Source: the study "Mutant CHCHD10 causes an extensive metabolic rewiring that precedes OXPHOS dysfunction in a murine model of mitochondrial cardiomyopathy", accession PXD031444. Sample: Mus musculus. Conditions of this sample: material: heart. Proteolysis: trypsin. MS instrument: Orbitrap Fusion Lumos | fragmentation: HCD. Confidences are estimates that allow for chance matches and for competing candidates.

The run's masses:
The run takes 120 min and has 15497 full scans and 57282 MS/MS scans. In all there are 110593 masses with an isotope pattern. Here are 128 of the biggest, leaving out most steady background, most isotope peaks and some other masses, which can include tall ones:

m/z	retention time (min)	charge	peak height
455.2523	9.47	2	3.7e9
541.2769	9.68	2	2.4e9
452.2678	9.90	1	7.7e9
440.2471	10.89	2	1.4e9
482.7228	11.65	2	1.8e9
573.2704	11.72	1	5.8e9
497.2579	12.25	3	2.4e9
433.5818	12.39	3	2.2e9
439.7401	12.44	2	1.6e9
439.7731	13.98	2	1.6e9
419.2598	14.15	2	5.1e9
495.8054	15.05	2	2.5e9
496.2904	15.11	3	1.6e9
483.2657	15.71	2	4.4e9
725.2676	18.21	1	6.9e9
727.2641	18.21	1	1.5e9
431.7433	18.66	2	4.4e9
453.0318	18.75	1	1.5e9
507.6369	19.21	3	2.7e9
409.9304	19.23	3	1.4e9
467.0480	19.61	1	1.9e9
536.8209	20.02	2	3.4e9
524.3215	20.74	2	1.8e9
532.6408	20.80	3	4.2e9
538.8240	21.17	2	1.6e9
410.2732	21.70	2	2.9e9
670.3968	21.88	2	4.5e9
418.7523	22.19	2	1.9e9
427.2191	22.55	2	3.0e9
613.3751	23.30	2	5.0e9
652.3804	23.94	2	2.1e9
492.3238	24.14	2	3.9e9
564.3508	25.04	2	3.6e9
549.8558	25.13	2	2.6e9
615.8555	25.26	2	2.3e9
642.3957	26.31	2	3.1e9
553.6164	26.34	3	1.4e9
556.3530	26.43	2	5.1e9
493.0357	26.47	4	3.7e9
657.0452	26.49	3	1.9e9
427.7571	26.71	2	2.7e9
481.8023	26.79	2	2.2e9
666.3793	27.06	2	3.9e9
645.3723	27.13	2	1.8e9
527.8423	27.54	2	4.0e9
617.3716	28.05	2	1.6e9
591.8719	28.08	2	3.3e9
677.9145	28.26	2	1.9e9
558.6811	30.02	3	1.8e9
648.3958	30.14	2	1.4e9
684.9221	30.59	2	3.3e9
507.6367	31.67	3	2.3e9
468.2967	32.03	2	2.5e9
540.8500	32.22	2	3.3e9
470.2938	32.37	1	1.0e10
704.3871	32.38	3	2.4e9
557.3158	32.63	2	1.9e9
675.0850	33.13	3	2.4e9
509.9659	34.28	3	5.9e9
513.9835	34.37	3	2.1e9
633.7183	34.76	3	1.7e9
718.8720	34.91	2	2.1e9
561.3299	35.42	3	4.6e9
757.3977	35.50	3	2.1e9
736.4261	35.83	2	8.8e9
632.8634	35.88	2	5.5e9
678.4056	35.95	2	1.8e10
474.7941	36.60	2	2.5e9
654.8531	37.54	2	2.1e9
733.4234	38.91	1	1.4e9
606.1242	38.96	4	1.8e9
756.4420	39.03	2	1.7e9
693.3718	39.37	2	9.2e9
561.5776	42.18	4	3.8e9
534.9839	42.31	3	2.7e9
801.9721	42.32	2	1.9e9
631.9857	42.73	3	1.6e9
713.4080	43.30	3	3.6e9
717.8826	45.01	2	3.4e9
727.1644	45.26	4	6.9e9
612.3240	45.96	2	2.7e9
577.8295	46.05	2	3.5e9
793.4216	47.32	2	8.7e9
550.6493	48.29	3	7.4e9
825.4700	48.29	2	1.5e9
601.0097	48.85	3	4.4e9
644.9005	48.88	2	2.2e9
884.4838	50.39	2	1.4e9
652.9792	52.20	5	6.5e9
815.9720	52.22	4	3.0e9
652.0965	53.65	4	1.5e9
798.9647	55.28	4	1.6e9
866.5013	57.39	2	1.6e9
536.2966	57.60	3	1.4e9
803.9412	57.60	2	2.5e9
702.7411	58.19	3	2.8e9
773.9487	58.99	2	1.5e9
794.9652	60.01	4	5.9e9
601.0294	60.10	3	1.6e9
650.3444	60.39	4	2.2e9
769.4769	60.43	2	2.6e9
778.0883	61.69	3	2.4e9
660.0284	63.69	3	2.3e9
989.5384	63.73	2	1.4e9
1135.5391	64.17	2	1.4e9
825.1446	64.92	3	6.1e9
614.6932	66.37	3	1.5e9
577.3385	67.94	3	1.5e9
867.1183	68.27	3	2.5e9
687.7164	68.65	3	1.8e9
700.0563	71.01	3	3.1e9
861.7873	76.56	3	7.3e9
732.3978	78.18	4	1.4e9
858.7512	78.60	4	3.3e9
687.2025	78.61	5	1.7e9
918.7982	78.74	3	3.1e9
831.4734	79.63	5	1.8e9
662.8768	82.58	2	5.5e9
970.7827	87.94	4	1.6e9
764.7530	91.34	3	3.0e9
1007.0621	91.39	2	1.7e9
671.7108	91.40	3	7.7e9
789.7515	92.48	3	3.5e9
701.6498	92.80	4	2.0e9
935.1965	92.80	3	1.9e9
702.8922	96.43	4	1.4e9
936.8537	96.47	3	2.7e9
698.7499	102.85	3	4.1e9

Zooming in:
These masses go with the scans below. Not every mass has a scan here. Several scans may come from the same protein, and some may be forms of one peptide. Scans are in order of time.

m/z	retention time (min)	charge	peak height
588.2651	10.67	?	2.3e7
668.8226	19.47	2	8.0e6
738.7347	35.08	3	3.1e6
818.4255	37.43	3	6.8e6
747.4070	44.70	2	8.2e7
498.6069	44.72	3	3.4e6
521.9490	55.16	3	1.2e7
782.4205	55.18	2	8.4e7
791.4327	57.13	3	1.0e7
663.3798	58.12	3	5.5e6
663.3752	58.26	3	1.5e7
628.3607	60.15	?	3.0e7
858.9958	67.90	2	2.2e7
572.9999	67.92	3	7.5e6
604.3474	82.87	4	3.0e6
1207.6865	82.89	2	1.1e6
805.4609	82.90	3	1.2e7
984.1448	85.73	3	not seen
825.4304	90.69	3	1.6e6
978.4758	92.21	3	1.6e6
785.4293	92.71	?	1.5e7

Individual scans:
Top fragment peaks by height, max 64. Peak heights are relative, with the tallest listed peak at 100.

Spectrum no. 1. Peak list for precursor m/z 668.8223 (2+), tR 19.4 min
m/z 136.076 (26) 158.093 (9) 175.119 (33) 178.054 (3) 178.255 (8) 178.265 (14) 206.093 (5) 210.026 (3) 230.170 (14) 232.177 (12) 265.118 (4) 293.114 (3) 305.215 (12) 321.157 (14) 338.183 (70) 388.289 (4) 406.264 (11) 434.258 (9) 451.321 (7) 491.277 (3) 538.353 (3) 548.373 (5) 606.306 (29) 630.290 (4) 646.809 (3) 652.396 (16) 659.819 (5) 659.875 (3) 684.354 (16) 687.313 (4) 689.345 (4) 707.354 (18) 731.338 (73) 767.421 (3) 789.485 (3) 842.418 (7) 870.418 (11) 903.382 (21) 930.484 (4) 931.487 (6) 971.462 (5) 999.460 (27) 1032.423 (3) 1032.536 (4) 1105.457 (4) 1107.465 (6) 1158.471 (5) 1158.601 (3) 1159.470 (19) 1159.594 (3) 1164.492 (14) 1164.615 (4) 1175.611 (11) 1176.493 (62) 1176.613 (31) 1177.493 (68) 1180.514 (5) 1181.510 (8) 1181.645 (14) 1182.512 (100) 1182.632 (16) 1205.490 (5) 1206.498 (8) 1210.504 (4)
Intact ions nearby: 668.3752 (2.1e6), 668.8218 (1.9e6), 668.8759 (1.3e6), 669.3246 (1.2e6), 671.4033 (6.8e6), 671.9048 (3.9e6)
Best match: [TMTpro]-EGDTYEYR
Certainty: 0.99
Not ruled out: n/a
Fragment matches: y1 = 175.119, y2 = 338.183, y4 = 630.290, y5 = 731.338, y7 = 903.382, b1 = 434.258, b2 = 491.277, b3 = 606.306, b4 = 707.354, b5 = 870.418, b6 = 999.460, y1-NH3 = 158.093, y2-NH3 = 321.157, b4-H2O = 689.345, a1 = 406.264, a5 = 842.418, a6 = 971.462, parent-H2O 2+ = 659.819, imm. Y = 136.076, whole tag = 305.215

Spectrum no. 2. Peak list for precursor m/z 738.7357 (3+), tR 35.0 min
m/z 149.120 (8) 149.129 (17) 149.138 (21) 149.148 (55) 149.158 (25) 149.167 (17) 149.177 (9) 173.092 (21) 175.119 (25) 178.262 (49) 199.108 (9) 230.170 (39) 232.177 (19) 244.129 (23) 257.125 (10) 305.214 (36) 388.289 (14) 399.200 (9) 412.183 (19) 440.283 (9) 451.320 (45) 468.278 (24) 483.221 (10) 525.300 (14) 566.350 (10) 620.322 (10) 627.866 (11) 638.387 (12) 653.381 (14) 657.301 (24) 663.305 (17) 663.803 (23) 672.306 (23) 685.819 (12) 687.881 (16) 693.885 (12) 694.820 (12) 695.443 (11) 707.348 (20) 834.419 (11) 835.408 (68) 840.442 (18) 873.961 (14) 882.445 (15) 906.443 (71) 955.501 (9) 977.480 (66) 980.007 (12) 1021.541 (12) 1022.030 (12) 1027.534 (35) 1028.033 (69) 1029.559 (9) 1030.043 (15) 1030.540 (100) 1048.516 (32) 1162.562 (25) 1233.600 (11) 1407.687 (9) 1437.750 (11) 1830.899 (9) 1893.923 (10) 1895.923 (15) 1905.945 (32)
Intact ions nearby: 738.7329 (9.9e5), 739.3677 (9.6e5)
Best match: [TMTpro]-YGISDEC[Carbamidomethyl]K[TMTpro]SDK[TMTpro]
Certainty: 0.90
Not ruled out: n/a
Fragment matches: y1 = 451.320, y2 = 566.350, y3 = 653.381, y6 2+ = 687.881, y10 2+ = 873.961, b1 = 468.278, b2 = 525.300, b3 = 638.387, b5 = 840.442, b10 2+ = 882.445, a1 = 440.283, whole tag = 305.214

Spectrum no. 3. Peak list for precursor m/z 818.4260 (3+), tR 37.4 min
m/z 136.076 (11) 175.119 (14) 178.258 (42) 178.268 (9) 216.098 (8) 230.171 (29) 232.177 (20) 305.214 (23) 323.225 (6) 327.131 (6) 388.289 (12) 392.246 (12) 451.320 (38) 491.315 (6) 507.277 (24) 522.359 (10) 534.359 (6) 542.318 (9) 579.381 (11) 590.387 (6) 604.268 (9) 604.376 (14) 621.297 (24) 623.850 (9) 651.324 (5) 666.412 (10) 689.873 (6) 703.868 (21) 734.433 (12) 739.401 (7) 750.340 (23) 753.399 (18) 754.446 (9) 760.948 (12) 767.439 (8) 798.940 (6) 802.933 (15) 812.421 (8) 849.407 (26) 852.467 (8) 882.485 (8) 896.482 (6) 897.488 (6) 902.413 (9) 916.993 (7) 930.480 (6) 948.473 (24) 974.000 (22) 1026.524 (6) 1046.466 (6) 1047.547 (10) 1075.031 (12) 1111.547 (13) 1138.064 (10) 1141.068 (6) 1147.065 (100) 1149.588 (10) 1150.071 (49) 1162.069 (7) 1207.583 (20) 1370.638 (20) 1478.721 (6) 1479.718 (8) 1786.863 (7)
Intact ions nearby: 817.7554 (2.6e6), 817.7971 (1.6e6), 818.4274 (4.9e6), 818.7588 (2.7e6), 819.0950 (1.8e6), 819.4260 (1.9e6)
Best match: [TMTpro]-SDSGK[TMTpro]YC[Carbamidomethyl]VVVENSTGSR
Certainty: 0.99
Not ruled out: n/a
Fragment matches: y1 = 175.119, y6 = 621.297, y7 = 750.340, y8 = 849.407, y9 = 948.473, y10 = 1047.547, y11 = 1207.583, y12 = 1370.638, y14 2+ = 930.480, b1 = 392.246, b2 = 507.277, b4 = 651.324, b5 2+ = 542.318, b6 2+ = 623.850, b7 2+ = 703.868, b8 2+ = 753.399, b9 2+ = 802.933, b10 2+ = 852.467, b11 2+ = 916.993, b12 2+ = 974.000, y6-NH3 = 604.268, parent-H2O 3+ = 812.421, imm. Y = 136.076, whole tag = 305.214

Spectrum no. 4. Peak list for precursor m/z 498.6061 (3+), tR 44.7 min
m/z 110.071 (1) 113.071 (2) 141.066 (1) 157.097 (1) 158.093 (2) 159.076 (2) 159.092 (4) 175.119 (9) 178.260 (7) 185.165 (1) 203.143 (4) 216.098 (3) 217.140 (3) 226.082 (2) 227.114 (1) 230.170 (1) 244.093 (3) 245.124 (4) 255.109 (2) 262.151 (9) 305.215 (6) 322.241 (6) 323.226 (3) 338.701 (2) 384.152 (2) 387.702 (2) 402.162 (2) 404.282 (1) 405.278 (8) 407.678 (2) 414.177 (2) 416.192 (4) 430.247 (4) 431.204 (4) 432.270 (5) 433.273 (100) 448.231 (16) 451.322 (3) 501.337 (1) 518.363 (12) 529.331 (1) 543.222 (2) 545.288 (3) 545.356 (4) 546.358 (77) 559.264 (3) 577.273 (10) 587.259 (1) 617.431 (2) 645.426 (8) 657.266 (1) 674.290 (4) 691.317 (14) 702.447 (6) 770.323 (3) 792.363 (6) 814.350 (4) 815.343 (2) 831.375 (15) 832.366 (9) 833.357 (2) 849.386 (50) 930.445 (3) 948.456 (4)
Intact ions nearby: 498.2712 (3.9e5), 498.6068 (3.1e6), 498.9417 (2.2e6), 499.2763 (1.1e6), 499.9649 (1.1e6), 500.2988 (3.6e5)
Best match: [TMTpro]-QLVGTNEWSR
Certainty: 0.99
Not ruled out: n/a
Fragment matches: y1 = 175.119, y2 = 262.151, y3 = 448.231, y4 = 577.273, y5 = 691.317, y6 = 792.363, y7 = 849.386, y8 = 948.456, b1 = 433.273, b2 = 546.358, b3 = 645.426, b4 = 702.447, y1-NH3 = 158.093, y2-NH3 = 245.124, y3-NH3 = 431.204, y4-H2O = 559.264, y5-NH3 = 674.290, y7-H2O = 831.375, y7-NH3 = 832.366, y7-H2O 2+ = 416.192, y8-H2O = 930.445, b2-NH3 = 529.331, a1 = 405.278, a2 = 518.363, a3 = 617.431, int GT-H2O = 141.066, int VG = 157.097, int GT = 159.076, int TN = 216.098, int NE-H2O = 226.082, int NE = 244.093, int GTNE = 402.162, imm. W = 159.092, whole tag = 305.215

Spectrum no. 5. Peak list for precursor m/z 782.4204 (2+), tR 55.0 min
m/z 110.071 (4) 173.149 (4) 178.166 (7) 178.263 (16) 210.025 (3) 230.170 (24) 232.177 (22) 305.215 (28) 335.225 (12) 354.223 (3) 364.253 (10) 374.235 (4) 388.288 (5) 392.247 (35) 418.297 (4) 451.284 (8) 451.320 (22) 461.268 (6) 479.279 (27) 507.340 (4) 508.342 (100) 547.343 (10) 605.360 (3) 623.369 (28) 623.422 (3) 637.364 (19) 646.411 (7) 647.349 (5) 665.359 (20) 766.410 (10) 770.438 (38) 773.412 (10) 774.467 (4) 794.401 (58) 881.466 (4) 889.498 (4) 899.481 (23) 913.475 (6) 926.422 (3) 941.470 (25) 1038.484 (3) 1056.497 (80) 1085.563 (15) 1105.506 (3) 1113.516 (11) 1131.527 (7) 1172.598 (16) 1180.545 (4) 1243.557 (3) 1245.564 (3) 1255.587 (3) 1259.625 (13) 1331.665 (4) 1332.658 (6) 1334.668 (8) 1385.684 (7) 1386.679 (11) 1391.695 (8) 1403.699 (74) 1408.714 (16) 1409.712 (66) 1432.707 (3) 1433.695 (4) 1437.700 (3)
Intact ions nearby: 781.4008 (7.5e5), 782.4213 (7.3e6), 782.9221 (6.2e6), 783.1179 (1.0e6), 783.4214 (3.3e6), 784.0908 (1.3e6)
Best match: [TMTpro]-SSWEFDGK[TMTpro]
Certainty: 0.99
Not ruled out: n/a
Fragment matches: y1 = 451.320, y2 = 508.342, y3 = 623.369, y4 = 770.438, y5 = 899.481, y6 = 1085.563, y7 = 1172.598, b1 = 392.247, b2 = 479.279, b3 = 665.359, b4 = 794.401, b5 = 941.470, b6 = 1056.497, b7 = 1113.516, y3-H2O = 605.360, y5-H2O = 881.466, b2-H2O = 461.268, b3-H2O = 647.349, b6-H2O = 1038.484, a1 = 364.253, a2 = 451.284, a3 = 637.364, a4 = 766.410, a5 = 913.475, parent-H2O 2+ = 773.412, whole tag = 305.215

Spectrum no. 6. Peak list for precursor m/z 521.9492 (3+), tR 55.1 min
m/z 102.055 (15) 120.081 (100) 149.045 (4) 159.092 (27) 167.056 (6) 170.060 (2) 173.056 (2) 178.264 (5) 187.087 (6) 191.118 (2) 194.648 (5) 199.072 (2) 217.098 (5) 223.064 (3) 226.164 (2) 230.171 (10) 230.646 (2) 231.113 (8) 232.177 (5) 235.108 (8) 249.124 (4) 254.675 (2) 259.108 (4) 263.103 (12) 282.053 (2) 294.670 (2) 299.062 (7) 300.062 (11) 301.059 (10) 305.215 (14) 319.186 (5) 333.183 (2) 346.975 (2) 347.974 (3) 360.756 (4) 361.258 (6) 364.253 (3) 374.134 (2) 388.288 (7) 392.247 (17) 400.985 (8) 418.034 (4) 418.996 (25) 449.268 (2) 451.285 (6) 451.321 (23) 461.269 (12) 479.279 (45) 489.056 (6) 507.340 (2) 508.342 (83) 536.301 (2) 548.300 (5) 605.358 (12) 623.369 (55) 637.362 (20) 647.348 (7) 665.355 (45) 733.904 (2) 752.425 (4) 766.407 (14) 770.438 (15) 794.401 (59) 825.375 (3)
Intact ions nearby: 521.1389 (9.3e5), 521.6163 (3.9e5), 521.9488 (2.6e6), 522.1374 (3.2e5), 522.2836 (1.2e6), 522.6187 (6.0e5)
Same neutral mass as scan 5, at another charge and at about the same time. Recurring here: scan 5's b1, b2, b3, b4, y1, y2, y3 and y4.
Best match: [TMTpro]-SSWEFDGK[TMTpro]
Certainty: 0.99
Not ruled out: n/a
Fragment matches: y1 = 451.321, y1 2+ = 226.164, y2 = 508.342, y2 2+ = 254.675, y3 = 623.369, y4 = 770.438, b1 = 392.247, b2 = 479.279, b3 = 665.355, b4 = 794.401, y3-H2O = 605.358, y4-H2O = 752.425, b2-H2O = 461.269, b3-H2O = 647.348, a1 = 364.253, a2 = 451.285, a3 = 637.362, a4 = 766.407, int DG = 173.056, int FD-CO = 235.108, int FD = 263.103, imm. E = 102.055, imm. F = 120.081, imm. W = 159.092, whole tag = 305.215

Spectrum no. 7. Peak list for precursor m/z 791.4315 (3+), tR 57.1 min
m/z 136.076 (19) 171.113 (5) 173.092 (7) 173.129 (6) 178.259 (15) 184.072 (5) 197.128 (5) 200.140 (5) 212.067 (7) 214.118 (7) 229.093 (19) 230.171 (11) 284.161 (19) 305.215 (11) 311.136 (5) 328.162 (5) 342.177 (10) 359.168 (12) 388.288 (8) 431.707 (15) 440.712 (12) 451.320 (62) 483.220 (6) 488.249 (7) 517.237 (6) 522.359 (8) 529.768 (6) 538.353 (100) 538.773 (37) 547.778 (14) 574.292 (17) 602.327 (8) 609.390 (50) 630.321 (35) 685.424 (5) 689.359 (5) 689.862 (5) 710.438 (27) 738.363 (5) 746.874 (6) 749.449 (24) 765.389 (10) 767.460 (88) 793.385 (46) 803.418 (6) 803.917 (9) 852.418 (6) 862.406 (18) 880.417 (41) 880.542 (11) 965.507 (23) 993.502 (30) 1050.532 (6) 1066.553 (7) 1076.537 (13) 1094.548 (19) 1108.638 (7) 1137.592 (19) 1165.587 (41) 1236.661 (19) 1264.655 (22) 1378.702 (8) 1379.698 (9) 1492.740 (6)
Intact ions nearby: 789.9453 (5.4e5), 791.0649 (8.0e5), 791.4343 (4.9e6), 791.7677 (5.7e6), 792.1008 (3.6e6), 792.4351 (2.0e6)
Best match: RSDTGLYSITAVNNLGTASK[TMTpro]
Certainty: 0.99
Not ruled out: n/a
Fragment matches: y1 = 451.320, y2 = 538.353, y3 = 609.390, y4 = 710.438, y5 = 767.460, y6 = 880.542, y8 = 1108.638, b3 = 359.168, b5 = 517.237, b6 = 630.321, b7 = 793.385, b8 = 880.417, b8 2+ = 440.712, b9 = 993.502, b10 = 1094.548, b10 2+ = 547.778, b11 = 1165.587, b12 = 1264.655, b13 = 1378.702, b14 = 1492.740, b14 2+ = 746.874, b15 2+ = 803.418, y5-H2O = 749.449, b8-H2O = 862.406, b8-H2O 2+ = 431.707, b9-H2O 2+ = 488.249, b10-H2O = 1076.537, b10-H2O 2+ = 538.773, b11-H2O 2+ = 574.292, b14-NH3 2+ = 738.363, a6 = 602.327, a7 = 765.389, a8 = 852.418, a9 = 965.507, a10 = 1066.553, a11 = 1137.592, a12 = 1236.661, int GL = 171.113, int TA = 173.092, int VN = 214.118, int NN = 229.093, int VNN = 328.162, int NNL = 342.177, imm. Y = 136.076, whole tag = 305.215, b15 2+ iso1 = 803.917, b13 iso1 = 1379.698

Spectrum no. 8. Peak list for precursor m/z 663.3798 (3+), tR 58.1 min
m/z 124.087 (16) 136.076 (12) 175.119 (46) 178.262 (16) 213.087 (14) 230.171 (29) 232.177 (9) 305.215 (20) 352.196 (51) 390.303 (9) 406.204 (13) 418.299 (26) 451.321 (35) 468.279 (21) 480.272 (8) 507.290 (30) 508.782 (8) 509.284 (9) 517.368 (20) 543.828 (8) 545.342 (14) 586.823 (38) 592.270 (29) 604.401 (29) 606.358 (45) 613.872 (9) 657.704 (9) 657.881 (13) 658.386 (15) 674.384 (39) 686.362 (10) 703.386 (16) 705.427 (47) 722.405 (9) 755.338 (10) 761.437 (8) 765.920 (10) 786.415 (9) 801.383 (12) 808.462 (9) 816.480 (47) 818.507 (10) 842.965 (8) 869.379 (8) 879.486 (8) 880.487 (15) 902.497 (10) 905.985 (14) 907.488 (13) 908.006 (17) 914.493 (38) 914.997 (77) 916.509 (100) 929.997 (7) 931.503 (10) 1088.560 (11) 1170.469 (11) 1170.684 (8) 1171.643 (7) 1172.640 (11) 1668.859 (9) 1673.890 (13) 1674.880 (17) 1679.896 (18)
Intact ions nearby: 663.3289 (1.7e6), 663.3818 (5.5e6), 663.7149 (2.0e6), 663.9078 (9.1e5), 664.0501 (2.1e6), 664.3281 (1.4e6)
Best match: [TMTpro]-IVSPDLQLDASVRDR
Certainty: 0.90
Not ruled out: n/a
Fragment matches: y1 = 175.119, y6 = 703.386, y6 2+ = 352.196, y8 = 931.503, y10 = 1172.640, y10 2+ = 586.823, b1 = 418.299, b2 = 517.368, b3 = 604.401, b5 = 816.480, y6-NH3 = 686.362, y7-NH3 = 801.383, a1 = 390.303, parent-NH3 3+ = 657.704, whole tag = 305.215

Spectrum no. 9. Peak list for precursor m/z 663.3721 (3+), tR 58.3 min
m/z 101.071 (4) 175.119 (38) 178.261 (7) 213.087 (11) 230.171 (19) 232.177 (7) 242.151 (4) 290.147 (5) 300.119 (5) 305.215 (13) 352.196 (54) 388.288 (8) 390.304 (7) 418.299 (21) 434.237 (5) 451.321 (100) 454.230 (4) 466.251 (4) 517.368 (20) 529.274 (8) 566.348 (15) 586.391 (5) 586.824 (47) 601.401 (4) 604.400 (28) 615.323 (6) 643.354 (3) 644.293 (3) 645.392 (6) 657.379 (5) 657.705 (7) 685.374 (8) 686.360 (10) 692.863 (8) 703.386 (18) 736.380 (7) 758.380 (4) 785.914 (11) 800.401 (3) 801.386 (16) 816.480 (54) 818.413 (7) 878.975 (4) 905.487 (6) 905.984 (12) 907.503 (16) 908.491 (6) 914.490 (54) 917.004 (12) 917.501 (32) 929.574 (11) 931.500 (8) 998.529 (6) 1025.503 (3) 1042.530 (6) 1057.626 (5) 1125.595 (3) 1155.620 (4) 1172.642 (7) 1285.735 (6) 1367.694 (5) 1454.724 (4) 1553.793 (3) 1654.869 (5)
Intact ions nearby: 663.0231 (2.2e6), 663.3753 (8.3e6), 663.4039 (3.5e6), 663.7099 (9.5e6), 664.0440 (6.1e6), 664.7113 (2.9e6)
Same precursor as scan 8 and at about the same time. Recurring here: scan 8's b3, b5, y1, y6, y6 2+, y8, y10 and y10 2+.
Best match: [TMTpro]-IVSPDLQLDASVRDR
Certainty: 0.90
Not ruled out: n/a
Fragment matches: y1 = 175.119, y2 = 290.147, y6 = 703.386, y6 2+ = 352.196, y7 = 818.413, y8 = 931.500, y8 2+ = 466.251, y10 = 1172.642, y10 2+ = 586.824, y12 2+ = 692.863, y13 2+ = 736.380, y14 2+ = 785.914, b1 = 418.299, b2 = 517.368, b3 = 604.400, b5 = 816.480, b7 = 1057.626, b9 = 1285.735, b14 2+ = 907.503, y5-NH3 = 615.323, y6-H2O = 685.374, y6-NH3 = 686.360, y7-H2O = 800.401, y7-NH3 = 801.386, y9-NH3 = 1042.530, y10-NH3 = 1155.620, y12-NH3 = 1367.694, y13-NH3 = 1454.724, y14-NH3 = 1553.793, b3-H2O = 586.391, a1 = 390.304, parent-H2O 3+ = 657.379, parent-NH3 3+ = 657.705, int PD = 213.087, int LQ = 242.151, int SPD = 300.119, int PDLQ = 454.230, imm. Q = 101.071, whole tag = 305.215

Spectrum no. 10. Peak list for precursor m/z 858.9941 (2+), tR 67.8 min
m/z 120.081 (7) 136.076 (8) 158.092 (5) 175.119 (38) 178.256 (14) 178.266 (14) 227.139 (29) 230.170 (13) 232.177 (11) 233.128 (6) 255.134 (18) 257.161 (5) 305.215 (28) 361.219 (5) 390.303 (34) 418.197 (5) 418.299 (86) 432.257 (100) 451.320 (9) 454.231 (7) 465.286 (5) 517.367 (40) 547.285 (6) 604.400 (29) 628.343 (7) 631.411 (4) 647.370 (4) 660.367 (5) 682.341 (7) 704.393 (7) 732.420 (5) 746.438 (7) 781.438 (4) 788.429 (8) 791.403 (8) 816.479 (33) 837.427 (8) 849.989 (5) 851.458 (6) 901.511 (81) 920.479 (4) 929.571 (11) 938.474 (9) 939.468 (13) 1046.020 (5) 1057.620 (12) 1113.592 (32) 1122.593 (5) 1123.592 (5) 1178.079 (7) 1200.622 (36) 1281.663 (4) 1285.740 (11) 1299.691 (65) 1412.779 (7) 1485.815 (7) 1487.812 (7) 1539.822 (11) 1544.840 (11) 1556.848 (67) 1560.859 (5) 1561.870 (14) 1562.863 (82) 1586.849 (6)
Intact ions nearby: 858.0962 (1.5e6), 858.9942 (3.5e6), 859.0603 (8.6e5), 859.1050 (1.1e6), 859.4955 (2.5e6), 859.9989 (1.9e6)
Relative to scan 9, this peptide measures about 271.12 Da lighter. Shared peaks include that scan's b1, b2, b3, b5, b7, b9 and y1. Shifted by that mass: scan 9's y6 to 432.257 (y4 here), y7 to 547.285 (y5 here), y8 to 660.367 (y6 here), y10 to 901.511 (y8 here).
Best match: [TMTpro]-IVSPDLQLDASVR
Certainty: 0.99
Not ruled out: n/a
Fragment matches: y1 = 175.119, y3 = 361.219, y4 = 432.257, y5 = 547.285, y6 = 660.367, y7 = 788.429, y8 = 901.511, y10 = 1113.592, y11 = 1200.622, y12 = 1299.691, b1 = 418.299, b2 = 517.367, b3 = 604.400, b5 = 816.479, b6 = 929.571, b7 = 1057.620, b9 = 1285.740, y1-NH3 = 158.092, y2-NH3 = 257.161, a1 = 390.303, parent-H2O 2+ = 849.989, int PDLQ = 454.231, int PDLQLD = 682.341, whole tag = 305.215
Likely co-fragmented peptide: [TMTpro]-IVNDNPYGNGTAIFTTNGATAR/3 at m/z 857.77, with b3 = 631.411, b4 = 746.438, y8 = 791.403, y9 = 938.474, y11 = 1122.593

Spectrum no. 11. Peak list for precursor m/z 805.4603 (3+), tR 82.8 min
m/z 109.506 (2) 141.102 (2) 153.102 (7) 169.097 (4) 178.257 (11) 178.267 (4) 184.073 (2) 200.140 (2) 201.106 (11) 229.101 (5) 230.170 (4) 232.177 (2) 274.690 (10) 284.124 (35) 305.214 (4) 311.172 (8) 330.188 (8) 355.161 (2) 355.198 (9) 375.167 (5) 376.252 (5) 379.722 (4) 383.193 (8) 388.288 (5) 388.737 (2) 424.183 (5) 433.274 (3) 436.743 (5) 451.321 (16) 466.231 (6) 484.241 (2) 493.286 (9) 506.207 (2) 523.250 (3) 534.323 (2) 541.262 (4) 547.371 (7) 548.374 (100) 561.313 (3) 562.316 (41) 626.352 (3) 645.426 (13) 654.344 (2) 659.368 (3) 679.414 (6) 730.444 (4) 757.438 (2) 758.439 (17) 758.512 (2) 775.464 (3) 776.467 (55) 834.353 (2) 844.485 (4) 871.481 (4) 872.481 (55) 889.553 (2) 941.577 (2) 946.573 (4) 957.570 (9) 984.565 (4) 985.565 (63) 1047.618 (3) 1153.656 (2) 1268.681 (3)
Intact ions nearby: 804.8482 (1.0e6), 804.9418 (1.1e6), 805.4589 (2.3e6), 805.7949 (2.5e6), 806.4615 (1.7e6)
Best match: [TMTpro]-AGEPVNIPADVTGLPMPK[TMTpro]
Certainty: 0.99
Not ruled out: n/a
Fragment matches: y1 = 451.321, y2 = 548.374, y2 2+ = 274.690, y3 = 679.414, y4 = 776.467, y4 2+ = 388.737, y5 = 889.553, y6 = 946.573, y7 = 1047.618, b1 = 376.252, b2 = 433.274, b3 = 562.316, b4 = 659.368, b5 = 758.439, b6 = 872.481, b7 = 985.565, b9 = 1153.656, b10 = 1268.681, a3 = 534.323, a5 = 730.444, a6 = 844.485, a7 = 957.570, int PA-CO = 141.102, int PA = 169.097, int PM-CO = 201.106, int PM = 229.101, int GEP = 284.124, int PVN = 311.172, int GEPV = 383.193, int PADVT = 484.241, int PADVTG = 541.262, whole tag = 305.214

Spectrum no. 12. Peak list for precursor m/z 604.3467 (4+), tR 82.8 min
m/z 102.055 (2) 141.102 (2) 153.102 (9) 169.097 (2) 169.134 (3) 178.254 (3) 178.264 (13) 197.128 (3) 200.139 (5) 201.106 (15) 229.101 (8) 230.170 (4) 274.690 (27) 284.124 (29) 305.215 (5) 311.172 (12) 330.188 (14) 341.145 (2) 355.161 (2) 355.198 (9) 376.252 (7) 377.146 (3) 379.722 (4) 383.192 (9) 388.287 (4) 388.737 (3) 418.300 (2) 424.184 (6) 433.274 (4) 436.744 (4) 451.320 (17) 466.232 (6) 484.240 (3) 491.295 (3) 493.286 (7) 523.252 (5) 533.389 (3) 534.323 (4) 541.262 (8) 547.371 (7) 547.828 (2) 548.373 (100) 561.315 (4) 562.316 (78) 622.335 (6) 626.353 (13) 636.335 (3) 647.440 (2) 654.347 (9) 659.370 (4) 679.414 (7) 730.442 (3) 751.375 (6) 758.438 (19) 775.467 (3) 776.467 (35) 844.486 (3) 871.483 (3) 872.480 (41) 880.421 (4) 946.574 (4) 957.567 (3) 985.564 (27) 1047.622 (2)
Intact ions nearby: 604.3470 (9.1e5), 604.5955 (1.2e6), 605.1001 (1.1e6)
The same neutral mass as scan 11, at another charge and at about the same time. The peaks in common include that scan's y1, y2, y2 2+, y3, y4, y4 2+, y6 and y7.
Best match: [TMTpro]-AGEPVNIPADVTGLPMPK[TMTpro]
Certainty: 0.99
Not ruled out: n/a
Fragment matches: y1 = 451.320, y2 = 548.373, y2 2+ = 274.690, y3 = 679.414, y4 = 776.467, y4 2+ = 388.737, y6 = 946.574, y7 = 1047.622, b1 = 376.252, b2 = 433.274, b3 = 562.316, b4 = 659.370, b5 = 758.438, b6 = 872.480, b7 = 985.564, a3 = 534.323, a5 = 730.442, a6 = 844.486, a7 = 957.567, int PA-CO = 141.102, int PA = 169.097, int PV-CO = 169.134, int PV = 197.128, int PM-CO = 201.106, int PM = 229.101, int GEP = 284.124, int PVN = 311.172, int GEPV = 383.192, int PADVT = 484.240, int PADVTG = 541.262, imm. E = 102.055, whole tag = 305.215

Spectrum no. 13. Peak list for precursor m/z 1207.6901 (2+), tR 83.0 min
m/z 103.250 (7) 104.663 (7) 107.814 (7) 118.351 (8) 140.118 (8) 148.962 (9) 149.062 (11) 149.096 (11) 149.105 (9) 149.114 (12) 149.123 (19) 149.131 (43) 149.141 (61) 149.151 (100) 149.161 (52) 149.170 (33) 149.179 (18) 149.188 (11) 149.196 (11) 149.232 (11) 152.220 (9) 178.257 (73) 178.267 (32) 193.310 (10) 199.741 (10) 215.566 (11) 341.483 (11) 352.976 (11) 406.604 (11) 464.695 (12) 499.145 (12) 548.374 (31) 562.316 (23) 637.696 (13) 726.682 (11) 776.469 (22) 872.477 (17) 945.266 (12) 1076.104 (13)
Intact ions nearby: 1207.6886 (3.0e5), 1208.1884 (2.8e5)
Same neutral mass as scan 11, in a different charge state and at about the same time. The peaks in common include scan 11's b3, b6, y2 and y4.
Best match: [TMTpro]-AGEPVNIPADVTGLPMPK[TMTpro]
Certainty: 0.60
Not ruled out: another sequence or form - 0.40
Fragment matches: y2 = 548.374, y4 = 776.469, b3 = 562.316, b6 = 872.477

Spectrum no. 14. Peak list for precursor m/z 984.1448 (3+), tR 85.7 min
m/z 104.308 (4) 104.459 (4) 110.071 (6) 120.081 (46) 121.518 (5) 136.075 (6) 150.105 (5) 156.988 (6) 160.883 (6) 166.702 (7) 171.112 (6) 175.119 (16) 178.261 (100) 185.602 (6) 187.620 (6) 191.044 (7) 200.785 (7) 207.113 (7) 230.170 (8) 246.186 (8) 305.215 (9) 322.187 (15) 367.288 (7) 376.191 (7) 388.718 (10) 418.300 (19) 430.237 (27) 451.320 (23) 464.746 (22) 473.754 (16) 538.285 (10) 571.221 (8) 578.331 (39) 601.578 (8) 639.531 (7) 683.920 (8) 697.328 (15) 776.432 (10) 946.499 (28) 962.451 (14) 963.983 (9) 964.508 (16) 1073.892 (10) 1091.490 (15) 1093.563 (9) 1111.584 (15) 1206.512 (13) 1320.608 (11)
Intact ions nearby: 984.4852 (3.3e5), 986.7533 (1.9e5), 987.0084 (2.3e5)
Best match: [TMTpro]-LC[Carbamidomethyl]PTTSFLVENLDEHQM[Oxidation]YEFR selected as M+1
Certainty: 0.85
Not ruled out: another sequence or form - 0.15
Fragment matches: y1 = 175.119, y2 = 322.187, b1 = 418.300, b2 = 578.331, b4 = 776.432, b6 = 964.508, b7 = 1111.584, y5-CH4SO = 697.328, y7-CH4SO = 962.451, y8-CH4SO = 1091.490, b6-H2O = 946.499, b7-H2O = 1093.563, imm. H = 110.071, imm. F = 120.081, imm. Y = 136.075, whole tag = 305.215

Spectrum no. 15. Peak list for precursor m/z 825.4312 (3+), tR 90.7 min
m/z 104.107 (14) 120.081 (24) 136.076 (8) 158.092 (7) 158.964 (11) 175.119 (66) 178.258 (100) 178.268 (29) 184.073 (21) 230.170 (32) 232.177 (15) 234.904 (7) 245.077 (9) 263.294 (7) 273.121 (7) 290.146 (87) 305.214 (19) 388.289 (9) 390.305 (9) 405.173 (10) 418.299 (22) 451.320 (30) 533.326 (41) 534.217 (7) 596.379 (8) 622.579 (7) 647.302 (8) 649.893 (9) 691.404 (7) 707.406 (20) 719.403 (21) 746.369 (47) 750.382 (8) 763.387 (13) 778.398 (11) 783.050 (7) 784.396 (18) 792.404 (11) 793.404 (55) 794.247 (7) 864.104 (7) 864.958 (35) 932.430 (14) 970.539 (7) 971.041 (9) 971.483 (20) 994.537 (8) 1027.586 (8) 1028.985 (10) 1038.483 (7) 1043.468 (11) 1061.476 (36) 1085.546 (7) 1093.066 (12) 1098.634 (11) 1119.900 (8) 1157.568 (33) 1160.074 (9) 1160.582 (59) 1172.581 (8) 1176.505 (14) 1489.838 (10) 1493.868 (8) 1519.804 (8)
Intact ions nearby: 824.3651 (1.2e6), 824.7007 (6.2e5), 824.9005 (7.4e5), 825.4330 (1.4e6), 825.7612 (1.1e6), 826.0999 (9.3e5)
Best match: [TMTpro]-IDWFK[TMTpro]DEADVLEDDR
Certainty: 0.99
Not ruled out: n/a
Fragment matches: y1 = 175.119, y2 = 290.146, y3 = 405.173, y4 = 534.217, y5 = 647.302, y6 = 746.369, y8 = 932.430, y9 = 1061.476, y10 = 1176.505, y13 2+ = 971.483, y14 2+ = 1028.985, b1 = 418.299, b2 = 533.326, b3 = 719.403, b5 2+ = 649.893, b6 2+ = 707.406, b9 2+ = 864.958, b11 2+ = 971.041, b13 2+ = 1093.066, y1-NH3 = 158.092, y2-NH3 = 273.121, y9-H2O = 1043.468, a1 = 390.305, a3 = 691.404, int DE = 245.077, imm. F = 120.081, whole tag = 305.214

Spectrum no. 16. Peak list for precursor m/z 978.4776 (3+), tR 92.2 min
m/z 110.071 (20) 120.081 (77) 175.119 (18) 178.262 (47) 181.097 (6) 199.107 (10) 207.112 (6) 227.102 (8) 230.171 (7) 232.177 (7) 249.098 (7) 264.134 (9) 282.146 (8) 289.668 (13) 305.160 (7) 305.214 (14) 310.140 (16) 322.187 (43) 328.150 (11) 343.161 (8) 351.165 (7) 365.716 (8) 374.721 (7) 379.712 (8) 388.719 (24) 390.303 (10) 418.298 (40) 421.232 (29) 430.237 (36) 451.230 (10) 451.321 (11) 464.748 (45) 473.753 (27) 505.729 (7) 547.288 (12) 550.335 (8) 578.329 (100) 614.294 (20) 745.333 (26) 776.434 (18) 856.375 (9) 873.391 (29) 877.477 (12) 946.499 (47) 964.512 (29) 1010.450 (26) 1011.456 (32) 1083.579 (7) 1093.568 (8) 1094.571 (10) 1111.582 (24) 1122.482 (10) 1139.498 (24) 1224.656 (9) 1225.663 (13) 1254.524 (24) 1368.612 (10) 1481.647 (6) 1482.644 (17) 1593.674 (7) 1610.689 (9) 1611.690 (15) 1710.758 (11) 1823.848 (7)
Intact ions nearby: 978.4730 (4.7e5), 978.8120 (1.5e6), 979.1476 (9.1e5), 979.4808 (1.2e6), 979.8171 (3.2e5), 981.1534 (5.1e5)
Best match: [TMTpro]-LC[Carbamidomethyl]PTTSFLVENLDEHQMYEFR
Certainty: 0.99
Not ruled out: n/a
Fragment matches: y1 = 175.119, y2 = 322.187, y3 = 451.230, y4 = 614.294, y5 = 745.333, y6 = 873.391, y7 = 1010.450, y7 2+ = 505.729, y8 = 1139.498, y9 = 1254.524, y11 = 1481.647, y12 = 1610.689, b1 = 418.298, b2 = 578.329, b4 = 776.434, b5 = 877.477, b6 = 964.512, b7 = 1111.582, b8 = 1224.656, y2-NH3 = 305.160, y12-NH3 = 1593.674, b6-H2O = 946.499, b7-H2O = 1093.568, a1 = 390.303, a2 = 550.335, a7 = 1083.579, int PT-H2O = 181.097, int PT = 199.107, int VEN = 343.161, imm. H = 110.071, imm. F = 120.081, whole tag = 305.214, y7 iso1 = 1011.456, b7-H2O iso1 = 1094.571, b8 iso1 = 1225.663, y12 iso1 = 1611.690

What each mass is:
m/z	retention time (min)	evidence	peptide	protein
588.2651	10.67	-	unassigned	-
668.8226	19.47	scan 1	[TMTpro]-EGDTYEYR	Ttn
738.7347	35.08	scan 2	[TMTpro]-YGISDEC[Carbamidomethyl]K[TMTpro]SDK[TMTpro]	Ttn
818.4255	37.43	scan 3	[TMTpro]-SDSGK[TMTpro]YC[Carbamidomethyl]VVVENSTGSR	Ttn
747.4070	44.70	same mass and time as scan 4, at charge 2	[TMTpro]-QLVGTNEWSR	Ttn
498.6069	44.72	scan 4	[TMTpro]-QLVGTNEWSR	Ttn
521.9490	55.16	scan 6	[TMTpro]-SSWEFDGK[TMTpro]	Ttn
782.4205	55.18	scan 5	[TMTpro]-SSWEFDGK[TMTpro]	Ttn
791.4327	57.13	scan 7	RSDTGLYSITAVNNLGTASK[TMTpro]	Ttn
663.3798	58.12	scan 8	[TMTpro]-IVSPDLQLDASVRDR	Ttn
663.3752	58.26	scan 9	[TMTpro]-IVSPDLQLDASVRDR	Ttn
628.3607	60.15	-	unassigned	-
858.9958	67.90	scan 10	[TMTpro]-IVSPDLQLDASVR	Ttn
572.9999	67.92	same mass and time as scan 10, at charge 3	[TMTpro]-IVSPDLQLDASVR	Ttn
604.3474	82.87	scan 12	[TMTpro]-AGEPVNIPADVTGLPMPK[TMTpro]	Ttn
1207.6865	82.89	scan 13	[TMTpro]-AGEPVNIPADVTGLPMPK[TMTpro] (uncertain)	Ttn, if the peptide is right
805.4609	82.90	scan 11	[TMTpro]-AGEPVNIPADVTGLPMPK[TMTpro]	Ttn
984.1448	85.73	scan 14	[TMTpro]-LC[Carbamidomethyl]PTTSFLVENLDEHQM[Oxidation]YEFR selected as M+1	Ttn
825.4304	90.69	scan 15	[TMTpro]-IDWFK[TMTpro]DEADVLEDDR	Ttn
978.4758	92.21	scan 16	[TMTpro]-LC[Carbamidomethyl]PTTSFLVENLDEHQMYEFR	Ttn
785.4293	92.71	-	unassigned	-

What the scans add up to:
- Scans 1, 2, 3, 4, 5, 6, 7, 8, 9, 10, 11, 12, 14, 15 and 16: 11 peptides of Titin (Ttn, A2ASS6). These scans cover residues 16830-16839, 17137-17157, 17201-17218, 17368-17378, 17631-17638, 17977-17996, 18308-18322, 18572-18579, 18639-18653 and 18673-18689 of its 35213 residues. Scan 13 may belong here too.